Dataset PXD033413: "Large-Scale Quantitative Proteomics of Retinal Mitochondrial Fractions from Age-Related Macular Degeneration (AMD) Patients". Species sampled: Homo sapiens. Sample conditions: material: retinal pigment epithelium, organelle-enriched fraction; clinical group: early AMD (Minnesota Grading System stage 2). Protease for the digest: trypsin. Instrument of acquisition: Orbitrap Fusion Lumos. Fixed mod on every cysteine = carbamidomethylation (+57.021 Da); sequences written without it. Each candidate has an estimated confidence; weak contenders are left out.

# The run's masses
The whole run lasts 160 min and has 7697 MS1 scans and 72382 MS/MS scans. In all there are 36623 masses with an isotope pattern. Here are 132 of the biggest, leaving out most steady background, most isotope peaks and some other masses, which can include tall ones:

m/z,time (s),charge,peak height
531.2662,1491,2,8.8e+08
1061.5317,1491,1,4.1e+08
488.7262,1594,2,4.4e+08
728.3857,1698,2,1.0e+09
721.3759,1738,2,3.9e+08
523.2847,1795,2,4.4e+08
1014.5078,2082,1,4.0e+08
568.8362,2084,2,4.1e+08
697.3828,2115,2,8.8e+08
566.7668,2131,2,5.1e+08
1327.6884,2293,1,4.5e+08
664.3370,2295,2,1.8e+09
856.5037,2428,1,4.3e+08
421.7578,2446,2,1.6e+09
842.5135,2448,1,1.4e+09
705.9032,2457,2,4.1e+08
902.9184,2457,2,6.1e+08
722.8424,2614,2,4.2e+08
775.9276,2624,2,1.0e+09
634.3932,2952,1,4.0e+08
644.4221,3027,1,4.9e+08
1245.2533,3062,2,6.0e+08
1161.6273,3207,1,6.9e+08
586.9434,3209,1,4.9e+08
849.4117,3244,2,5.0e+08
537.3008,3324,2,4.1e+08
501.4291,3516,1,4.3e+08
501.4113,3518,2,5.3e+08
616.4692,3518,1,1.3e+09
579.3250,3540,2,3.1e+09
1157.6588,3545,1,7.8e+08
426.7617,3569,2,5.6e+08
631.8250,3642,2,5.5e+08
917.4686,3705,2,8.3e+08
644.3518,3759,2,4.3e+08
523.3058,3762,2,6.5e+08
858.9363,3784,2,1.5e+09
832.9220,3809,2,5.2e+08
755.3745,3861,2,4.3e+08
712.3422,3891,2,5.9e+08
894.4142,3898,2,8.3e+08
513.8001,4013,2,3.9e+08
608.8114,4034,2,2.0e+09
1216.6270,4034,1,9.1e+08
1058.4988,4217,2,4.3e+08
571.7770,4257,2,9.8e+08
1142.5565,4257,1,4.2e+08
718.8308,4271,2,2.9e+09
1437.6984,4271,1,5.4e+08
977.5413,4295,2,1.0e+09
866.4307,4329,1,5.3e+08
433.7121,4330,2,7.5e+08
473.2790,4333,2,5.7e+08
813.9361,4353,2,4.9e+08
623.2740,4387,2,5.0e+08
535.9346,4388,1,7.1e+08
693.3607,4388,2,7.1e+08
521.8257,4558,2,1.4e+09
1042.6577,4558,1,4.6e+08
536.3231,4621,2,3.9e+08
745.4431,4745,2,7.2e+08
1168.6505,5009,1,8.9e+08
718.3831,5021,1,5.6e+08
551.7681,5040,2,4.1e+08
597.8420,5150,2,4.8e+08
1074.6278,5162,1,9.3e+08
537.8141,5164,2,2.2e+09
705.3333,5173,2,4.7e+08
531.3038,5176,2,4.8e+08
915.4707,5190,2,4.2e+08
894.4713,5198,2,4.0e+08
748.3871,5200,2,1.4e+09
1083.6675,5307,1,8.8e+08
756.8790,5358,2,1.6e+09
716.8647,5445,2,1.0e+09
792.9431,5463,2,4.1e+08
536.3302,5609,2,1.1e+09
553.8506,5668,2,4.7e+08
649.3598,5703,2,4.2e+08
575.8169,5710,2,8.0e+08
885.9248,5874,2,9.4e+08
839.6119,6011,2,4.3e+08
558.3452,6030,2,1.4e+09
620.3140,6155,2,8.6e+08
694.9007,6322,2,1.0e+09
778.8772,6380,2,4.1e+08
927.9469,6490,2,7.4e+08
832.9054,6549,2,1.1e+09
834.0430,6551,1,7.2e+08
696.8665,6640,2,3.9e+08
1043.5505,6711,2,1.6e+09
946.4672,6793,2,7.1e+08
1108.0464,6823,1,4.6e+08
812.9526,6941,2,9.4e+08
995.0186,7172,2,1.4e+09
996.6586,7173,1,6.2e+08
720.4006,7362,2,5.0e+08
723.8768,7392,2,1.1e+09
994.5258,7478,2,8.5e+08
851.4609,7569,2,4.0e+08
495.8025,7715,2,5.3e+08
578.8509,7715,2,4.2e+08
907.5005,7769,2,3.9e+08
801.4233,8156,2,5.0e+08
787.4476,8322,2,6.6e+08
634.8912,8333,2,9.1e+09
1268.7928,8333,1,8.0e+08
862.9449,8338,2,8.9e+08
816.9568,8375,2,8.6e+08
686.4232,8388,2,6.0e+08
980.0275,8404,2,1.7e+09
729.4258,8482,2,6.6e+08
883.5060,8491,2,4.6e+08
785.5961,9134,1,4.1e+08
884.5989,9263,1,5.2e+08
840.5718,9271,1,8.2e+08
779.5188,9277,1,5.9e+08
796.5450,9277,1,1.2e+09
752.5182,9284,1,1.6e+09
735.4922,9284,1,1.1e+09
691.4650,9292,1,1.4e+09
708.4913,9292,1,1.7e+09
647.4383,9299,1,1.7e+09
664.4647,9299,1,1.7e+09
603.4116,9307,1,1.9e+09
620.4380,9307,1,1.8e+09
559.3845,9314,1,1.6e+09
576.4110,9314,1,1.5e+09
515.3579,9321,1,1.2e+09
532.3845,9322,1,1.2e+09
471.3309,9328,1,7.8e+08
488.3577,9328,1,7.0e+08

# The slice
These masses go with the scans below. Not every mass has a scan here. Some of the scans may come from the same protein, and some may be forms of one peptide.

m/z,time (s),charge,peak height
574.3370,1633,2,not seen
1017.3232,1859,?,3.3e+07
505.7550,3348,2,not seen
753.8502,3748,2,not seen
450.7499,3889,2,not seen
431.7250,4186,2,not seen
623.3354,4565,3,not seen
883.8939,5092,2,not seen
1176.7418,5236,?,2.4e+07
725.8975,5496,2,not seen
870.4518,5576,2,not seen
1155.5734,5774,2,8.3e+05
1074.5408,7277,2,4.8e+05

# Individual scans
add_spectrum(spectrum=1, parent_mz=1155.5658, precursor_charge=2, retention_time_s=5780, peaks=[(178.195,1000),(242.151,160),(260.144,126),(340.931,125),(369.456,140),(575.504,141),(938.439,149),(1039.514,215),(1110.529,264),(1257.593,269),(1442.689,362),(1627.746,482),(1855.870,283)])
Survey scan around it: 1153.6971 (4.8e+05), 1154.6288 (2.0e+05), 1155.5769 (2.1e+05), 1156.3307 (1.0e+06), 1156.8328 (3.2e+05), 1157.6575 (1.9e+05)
Leading candidate: IQNVEVNAGQFATFQCSAIGR
Match confidence: 90%
Also possible: none
Fragment assignments:
- 938.44: y8
- 1039.51: y9 +T
- 1110.53: y10 +A
- 1257.59: y11 +F
- 1442.69: y13 +GQ
- 1627.75: y15 +NA
- 1855.87: y17 +EV
- 242.15: b2 +IQ

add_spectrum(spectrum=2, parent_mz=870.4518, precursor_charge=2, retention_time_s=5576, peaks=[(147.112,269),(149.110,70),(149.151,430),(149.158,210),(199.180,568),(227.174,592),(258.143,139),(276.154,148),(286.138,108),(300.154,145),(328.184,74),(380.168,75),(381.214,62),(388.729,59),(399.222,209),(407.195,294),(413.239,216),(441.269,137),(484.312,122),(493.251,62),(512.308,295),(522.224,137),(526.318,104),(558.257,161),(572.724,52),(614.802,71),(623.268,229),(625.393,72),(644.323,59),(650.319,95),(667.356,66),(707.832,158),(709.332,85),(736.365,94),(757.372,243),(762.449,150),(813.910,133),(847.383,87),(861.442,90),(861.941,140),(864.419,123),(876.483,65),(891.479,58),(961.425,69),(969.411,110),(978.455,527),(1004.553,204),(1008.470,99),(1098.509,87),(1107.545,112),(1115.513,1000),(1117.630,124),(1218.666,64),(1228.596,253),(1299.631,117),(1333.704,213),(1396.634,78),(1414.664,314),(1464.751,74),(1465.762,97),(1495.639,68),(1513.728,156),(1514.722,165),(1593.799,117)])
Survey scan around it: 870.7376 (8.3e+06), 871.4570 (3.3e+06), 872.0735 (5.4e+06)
Leading candidate: LLVDAIHNQLTDMEK
Match confidence: 99%
Also possible: none
Fragment assignments:
- 147.11: y1 +K
- 276.15: y2 +E
- 407.20: y3 +M
- 522.22: y4 +D
- 623.27: y5 +T
- 864.42: y7 +QL
- 978.46: y8 +N
- 1115.51: y9 +H
- 558.26: y9++
- 1228.60: y10 +I
- 614.80: y10++
- 1299.63: y11 +A
- 650.32: y11++
- 1414.66: y12 +D
- 707.83: y12++
- 1513.73: y13 +V
- 757.37: y13++
- 813.91: y14++ +L
- 227.17: b2 +LL
- 441.27: b4 +VD
- 512.31: b5 +A
- 625.39: b6 +I
- 762.45: b7 +H
- 876.48: b8 +N
- 1004.55: b9 +Q
- 1117.63: b10 +L
- 1218.67: b11 +T
- 1333.70: b12 +D
- 667.36: b12++
- 1464.75: b13 +M
- 1593.80: b14 +E
- 258.14: y2-H2O
- 847.38: y7-NH3
- 961.43: y8-NH3
- 1396.63: y12-H2O
- 199.18: a2
- 484.31: a5
- 861.44: parent-H2O++
- 861.94: parent-NH3++
- 286.14: int(VDA)
- 300.15: int(DAI)
- 328.18: int(LVD)
- 380.17: int(HNQ)
- 399.22: int(LVDA)
- 493.25: int(IHNQ)
- 1465.76: b13 13C
- 1514.72: y13 13C

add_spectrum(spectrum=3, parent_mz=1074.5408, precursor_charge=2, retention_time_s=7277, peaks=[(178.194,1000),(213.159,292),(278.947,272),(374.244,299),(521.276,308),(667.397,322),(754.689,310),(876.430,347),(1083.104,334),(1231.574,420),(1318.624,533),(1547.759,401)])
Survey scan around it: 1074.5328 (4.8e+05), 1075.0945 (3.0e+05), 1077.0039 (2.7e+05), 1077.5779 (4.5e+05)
Leading candidate: VLLFQTQSPEEMQGWINK
Match confidence: 90%
Also possible: none
Fragment assignments:
- 374.24: y3 +INK
- 876.43: y7
- 1231.57: y10 +PEE
- 1318.62: y11 +S
- 213.16: b2 +VL

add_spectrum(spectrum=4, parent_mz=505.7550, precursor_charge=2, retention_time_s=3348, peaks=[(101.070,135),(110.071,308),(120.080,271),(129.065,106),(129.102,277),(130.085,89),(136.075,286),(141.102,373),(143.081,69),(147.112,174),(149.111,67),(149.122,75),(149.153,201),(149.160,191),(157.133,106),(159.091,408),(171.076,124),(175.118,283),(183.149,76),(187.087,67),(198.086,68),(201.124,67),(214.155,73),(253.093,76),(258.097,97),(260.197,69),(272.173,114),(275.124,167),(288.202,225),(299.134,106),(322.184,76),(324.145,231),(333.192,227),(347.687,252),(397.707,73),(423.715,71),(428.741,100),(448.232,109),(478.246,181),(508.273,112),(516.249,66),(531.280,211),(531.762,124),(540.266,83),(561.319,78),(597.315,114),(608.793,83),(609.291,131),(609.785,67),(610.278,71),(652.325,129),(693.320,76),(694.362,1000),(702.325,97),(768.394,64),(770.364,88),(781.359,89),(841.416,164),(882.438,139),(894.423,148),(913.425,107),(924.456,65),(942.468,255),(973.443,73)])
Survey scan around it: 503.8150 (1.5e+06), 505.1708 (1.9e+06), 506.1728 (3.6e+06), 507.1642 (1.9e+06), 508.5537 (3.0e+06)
Leading candidate: GASTPFQFR
Match confidence: 99%
Also possible: none
Fragment assignments:
- 175.12: y1 +R
- 322.18: y2 +F
- 597.32: y4 +FQ
- 694.36: y5 +P
- 347.69: y5++
- 882.44: y7 +ST
- 129.07: b2 +GA
- 198.09: b3-H2O
- 299.13: b4-H2O
- 101.07: a2
- 120.08: F immonium

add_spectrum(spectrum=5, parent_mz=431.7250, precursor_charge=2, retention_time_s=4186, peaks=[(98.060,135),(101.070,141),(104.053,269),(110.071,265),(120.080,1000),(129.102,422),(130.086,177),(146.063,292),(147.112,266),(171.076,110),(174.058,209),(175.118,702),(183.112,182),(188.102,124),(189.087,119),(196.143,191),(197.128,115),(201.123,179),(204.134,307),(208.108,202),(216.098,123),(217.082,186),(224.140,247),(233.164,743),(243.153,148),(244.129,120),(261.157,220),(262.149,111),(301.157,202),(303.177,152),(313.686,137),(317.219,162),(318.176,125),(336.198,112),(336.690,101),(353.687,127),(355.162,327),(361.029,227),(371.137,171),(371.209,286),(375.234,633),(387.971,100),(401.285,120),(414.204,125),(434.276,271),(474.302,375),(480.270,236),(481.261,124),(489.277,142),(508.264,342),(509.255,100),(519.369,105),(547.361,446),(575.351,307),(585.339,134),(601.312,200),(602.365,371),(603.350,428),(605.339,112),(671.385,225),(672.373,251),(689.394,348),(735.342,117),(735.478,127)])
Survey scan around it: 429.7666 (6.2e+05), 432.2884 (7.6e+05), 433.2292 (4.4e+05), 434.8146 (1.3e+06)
Leading candidate: (ac)-MNTVLSR
Match confidence: 99%
Also possible: none
Fragment assignments:
- 175.12: y1 +R
- 262.15: y2 +S
- 375.23: y3 +L
- 474.30: y4 +V
- 575.35: y5 +T
- 689.39: y6 +N
- 174.06: b1 +(ac)-M
- 671.39: y6-H2O
- 672.37: y6-NH3
- 336.20: y6-H2O++
- 336.69: y6-NH3++
- 371.14: b3-H2O
- 146.06: a1
- 104.05: M immonium

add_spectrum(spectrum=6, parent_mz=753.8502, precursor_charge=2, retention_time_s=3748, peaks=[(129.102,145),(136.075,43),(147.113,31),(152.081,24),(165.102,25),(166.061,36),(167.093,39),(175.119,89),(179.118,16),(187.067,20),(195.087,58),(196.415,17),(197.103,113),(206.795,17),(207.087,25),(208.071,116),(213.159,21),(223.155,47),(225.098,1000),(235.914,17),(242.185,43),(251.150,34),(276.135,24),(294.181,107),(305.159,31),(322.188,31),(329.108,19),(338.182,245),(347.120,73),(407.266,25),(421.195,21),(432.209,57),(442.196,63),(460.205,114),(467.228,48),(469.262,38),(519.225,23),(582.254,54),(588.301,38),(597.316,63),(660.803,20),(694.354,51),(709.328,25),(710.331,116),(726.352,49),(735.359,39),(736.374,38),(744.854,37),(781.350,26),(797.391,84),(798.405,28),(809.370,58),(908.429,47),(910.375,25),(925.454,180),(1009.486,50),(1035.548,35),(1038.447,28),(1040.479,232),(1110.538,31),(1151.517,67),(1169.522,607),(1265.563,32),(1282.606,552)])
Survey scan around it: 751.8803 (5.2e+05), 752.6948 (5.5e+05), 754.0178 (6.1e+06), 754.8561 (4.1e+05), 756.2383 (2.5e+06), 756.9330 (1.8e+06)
Leading candidate: SHIEDQAEQFFR
Match confidence: 99%
Also possible: none
Fragment assignments:
- 175.12: y1 +R
- 322.19: y2 +F
- 469.26: y3 +F
- 597.32: y4 +Q
- 726.35: y5 +E
- 797.39: y6 +A
- 925.45: y7 +Q
- 1040.48: y8 +D
- 1169.52: y9 +E
- 1282.61: y10 +I
- 710.33: y11++ +H
- 225.10: b2 +SH
- 338.18: b3 +I
- 467.23: b4 +E
- 582.25: b5 +D
- 781.35: b7 +QA
- 1038.45: b9 +EQ
- 305.16: y2-NH3
- 709.33: y5-NH3
- 908.43: y7-NH3
- 1151.52: y9-H2O
- 1265.56: y10-NH3
- 207.09: b2-H2O
- 197.10: a2
- 744.85: parent-H2O++
- 223.16: int(HI-CO)
- 251.15: int(HI)
- 276.14: int(QF)

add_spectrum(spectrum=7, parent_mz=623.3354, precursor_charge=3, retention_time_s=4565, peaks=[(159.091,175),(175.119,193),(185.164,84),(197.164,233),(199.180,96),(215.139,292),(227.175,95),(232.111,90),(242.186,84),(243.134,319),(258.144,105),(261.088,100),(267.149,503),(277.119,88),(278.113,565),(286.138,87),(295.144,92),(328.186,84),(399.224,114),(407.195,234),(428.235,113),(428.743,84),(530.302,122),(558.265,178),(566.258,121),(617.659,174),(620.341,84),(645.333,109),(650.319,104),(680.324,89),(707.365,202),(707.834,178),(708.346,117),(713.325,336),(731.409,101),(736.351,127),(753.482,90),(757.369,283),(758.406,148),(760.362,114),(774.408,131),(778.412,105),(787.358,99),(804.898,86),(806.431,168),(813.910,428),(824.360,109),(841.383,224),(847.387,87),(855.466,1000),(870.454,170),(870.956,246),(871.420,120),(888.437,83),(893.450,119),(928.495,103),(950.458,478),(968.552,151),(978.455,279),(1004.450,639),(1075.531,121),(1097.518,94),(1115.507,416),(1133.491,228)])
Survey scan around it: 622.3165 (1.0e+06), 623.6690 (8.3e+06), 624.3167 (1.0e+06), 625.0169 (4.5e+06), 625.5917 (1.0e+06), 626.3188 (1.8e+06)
Compared with scan 2, the neutral mass is about 128.10 Da heavier. Shared peaks include that scan's y3, y8, y9, y9++, y11++, y12++, y13++ and y14++. Moved by the same mass, divided by the ion's charge: scan 2's b6 to 753.48 (b7 here), b12++ to 731.41 (b13++ here).
Leading candidate: KLLVDAIHNQLTDMEK
Match confidence: 99%
Also possible: none
Fragment assignments:
- 407.20: y3 +MEK
- 736.35: y6 +LTD
- 978.46: y8 +NQ
- 1115.51: y9 +H
- 558.27: y9++
- 650.32: y11++ +AI
- 707.83: y12++ +D
- 757.37: y13++ +V
- 813.91: y14++ +L
- 870.45: y15++ +L
- 242.19: b2 +KL
- 753.48: b7
- 731.41: b13++
- 258.14: y2-H2O
- 847.39: y7-NH3
- 1097.52: y9-H2O
- 804.90: y14-H2O++
- 617.66: parent-NH3+++
- 286.14: int(VDA)
- 328.19: int(LVD)
- 399.22: int(LVDA)
- 870.96: y15++ 13C

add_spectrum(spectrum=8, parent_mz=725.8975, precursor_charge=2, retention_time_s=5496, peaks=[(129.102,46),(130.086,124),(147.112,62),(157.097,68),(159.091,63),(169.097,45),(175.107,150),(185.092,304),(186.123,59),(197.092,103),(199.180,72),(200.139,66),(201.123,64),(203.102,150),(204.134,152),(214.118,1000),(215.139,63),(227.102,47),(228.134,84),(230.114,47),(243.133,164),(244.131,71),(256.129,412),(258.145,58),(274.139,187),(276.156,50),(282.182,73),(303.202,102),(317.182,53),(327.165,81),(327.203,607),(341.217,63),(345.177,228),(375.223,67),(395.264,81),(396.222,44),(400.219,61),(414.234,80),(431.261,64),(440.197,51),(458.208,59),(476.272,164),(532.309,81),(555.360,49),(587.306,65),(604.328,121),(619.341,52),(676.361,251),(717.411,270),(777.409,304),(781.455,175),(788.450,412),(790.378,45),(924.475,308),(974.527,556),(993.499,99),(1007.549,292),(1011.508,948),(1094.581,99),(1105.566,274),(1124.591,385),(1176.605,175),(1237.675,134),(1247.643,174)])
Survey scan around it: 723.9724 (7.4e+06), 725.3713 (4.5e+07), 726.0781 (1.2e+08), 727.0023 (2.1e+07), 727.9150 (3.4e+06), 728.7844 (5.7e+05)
Leading candidate: VNLLSFTGSTQVGK
Match confidence: 99%
Also possible: none
Fragment assignments:
- 147.11: y1 +K
- 204.13: y2 +G
- 303.20: y3 +V
- 431.26: y4 +Q
- 532.31: y5 +T
- 619.34: y6 +S
- 676.36: y7 +G
- 777.41: y8 +T
- 924.48: y9 +F
- 1011.51: y10 +S
- 1124.59: y11 +L
- 1237.68: y12 +L
- 214.12: b2 +VN
- 327.20: b3 +L
- 129.10: y1-H2O
- 130.09: y1-NH3
- 414.23: y4-NH3
- 993.50: y10-H2O
- 197.09: b2-NH3
- 186.12: a2
- 157.10: int(VG)
- 200.14: int(NL-CO)
- 201.12: int(LS)
- 228.13: int(NL)
- 230.11: int(TQ)
- 341.22: int(NLL)
Probably mixed in: TTAAMWALQTVEK/2 at m/z 725.37, with b2 203.10, b3 274.14, y2 276.16, b4 345.18, y3 375.22, y4 476.27, y5 604.33, y6 717.41, y7 788.45, y8 974.53, y9 1105.57, y10 1176.61, y11 1247.64

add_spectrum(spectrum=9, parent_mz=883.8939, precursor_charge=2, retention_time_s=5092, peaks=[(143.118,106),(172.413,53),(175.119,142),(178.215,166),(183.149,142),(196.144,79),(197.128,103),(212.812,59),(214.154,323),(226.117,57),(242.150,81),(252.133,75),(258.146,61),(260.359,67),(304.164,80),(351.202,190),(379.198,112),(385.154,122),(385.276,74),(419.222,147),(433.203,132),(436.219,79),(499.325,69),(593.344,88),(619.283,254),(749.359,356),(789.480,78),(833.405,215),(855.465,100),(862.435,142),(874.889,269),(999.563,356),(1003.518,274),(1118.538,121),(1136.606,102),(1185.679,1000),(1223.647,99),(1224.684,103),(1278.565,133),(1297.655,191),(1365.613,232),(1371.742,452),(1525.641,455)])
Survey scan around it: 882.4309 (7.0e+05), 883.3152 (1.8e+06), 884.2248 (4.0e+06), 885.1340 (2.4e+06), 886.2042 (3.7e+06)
Leading candidate: QICSCDGLTIWEER
Match confidence: 99%
Also possible: none
Fragment assignments:
- 175.12: y1 +R
- 304.16: y2 +E
- 433.20: y3 +E
- 619.28: y4 +W
- 833.41: y6 +TI
- 1003.52: y8 +GL
- 1118.54: y9 +D
- 1278.57: y10 +C
- 1365.61: y11 +S
- 1525.64: y12 +C
- 242.15: b2 +QI
- 385.15: b3-NH3
- 214.15: a2
- 874.89: parent-H2O++

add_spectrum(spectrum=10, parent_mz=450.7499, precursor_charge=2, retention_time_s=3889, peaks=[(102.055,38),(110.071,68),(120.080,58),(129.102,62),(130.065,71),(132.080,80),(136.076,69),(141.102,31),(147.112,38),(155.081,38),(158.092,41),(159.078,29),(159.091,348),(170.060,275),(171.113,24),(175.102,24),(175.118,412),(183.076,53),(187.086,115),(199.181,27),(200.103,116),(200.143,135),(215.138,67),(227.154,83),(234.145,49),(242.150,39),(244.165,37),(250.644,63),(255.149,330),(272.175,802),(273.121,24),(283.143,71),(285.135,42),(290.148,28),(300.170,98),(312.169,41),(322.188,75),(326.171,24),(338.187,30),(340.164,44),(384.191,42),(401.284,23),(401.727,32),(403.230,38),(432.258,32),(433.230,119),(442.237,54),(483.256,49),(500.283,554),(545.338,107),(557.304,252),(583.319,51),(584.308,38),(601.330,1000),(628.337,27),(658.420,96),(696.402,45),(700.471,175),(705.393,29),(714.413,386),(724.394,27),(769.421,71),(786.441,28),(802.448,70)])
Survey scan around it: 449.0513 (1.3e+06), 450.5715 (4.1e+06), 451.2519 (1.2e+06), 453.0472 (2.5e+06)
Leading candidate: WITPLDR
Match confidence: 99%
Also possible: none
Fragment assignments:
- 175.12: y1 +R
- 290.15: y2 +D
- 403.23: y3 +L
- 500.28: y4 +P
- 250.64: y4++
- 601.33: y5 +T
- 714.41: y6 +I
- 300.17: b2 +WI
- 158.09: y1-NH3
- 273.12: y2-NH3
- 483.26: y4-NH3
- 583.32: y5-H2O
- 584.31: y5-NH3
- 696.40: y6-H2O
- 272.18: a2
- 442.24: parent-NH3++
- 215.14: int(IT)
- 326.17: int(PLD)
- 159.09: W immonium

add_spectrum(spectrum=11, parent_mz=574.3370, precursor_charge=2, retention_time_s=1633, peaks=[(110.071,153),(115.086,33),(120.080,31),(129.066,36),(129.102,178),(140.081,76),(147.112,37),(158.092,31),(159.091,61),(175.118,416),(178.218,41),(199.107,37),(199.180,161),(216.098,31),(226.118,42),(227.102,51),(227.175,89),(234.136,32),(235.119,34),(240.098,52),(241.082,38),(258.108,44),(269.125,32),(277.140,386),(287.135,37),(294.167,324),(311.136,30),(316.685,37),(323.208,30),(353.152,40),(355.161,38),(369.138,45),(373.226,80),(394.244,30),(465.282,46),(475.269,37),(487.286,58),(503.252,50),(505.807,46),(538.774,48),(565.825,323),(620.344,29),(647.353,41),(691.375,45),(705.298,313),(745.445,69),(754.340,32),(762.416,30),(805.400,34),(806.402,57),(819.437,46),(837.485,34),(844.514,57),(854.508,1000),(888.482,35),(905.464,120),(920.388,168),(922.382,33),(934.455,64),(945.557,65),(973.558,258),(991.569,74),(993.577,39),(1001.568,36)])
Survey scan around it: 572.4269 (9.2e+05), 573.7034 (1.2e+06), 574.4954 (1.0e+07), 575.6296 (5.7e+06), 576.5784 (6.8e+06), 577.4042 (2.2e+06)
Leading candidate: HRPQLLVER
Match confidence: 99%
Also possible: none
Fragment assignments:
- 175.12: y1 +R
- 854.51: y7
- 505.81: y8++ +R
- 294.17: b2 +HR
- 316.69: b5++ +PQL
- 745.45: b6 +L
- 373.23: b6++
- 844.51: b7 +V
- 973.56: b8 +E
- 487.29: b8++
- 158.09: y1-NH3
- 287.14: y2-NH3
- 837.49: y7-NH3
- 993.58: y8-NH3
- 277.14: b2-NH3
- 945.56: a8
- 565.83: parent-NH3++
- 199.18: int(LL-CO)
- 226.12: int(PQ)
- 227.18: int(LL)
- 110.07: H immonium

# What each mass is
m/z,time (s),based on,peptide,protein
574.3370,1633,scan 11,HRPQLLVER,QARS1
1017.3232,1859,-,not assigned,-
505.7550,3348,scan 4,GASTPFQFR,TAX1BP1
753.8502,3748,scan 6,SHIEDQAEQFFR,PIGK
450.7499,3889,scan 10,WITPLDR,GET1
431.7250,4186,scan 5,(ac)-MNTVLSR,SPCS3
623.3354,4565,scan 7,KLLVDAIHNQLTDMEK,UFSP2
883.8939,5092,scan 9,QICSCDGLTIWEER,CCS
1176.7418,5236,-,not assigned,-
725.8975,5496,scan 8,VNLLSFTGSTQVGK,ALDH7A1
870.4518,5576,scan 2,LLVDAIHNQLTDMEK,UFSP2
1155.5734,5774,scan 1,IQNVEVNAGQFATFQCSAIGR,PTPRM
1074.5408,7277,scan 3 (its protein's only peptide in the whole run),VLLFQTQSPEEMQGWINK,PSD3 (rests on one peptide)

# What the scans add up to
- Scans 2 and 7: 2 peptides of Ufm1-specific protease 2 (UFSP2, Q9NUQ7). These scans cover residues 167-182 of its 469 residues.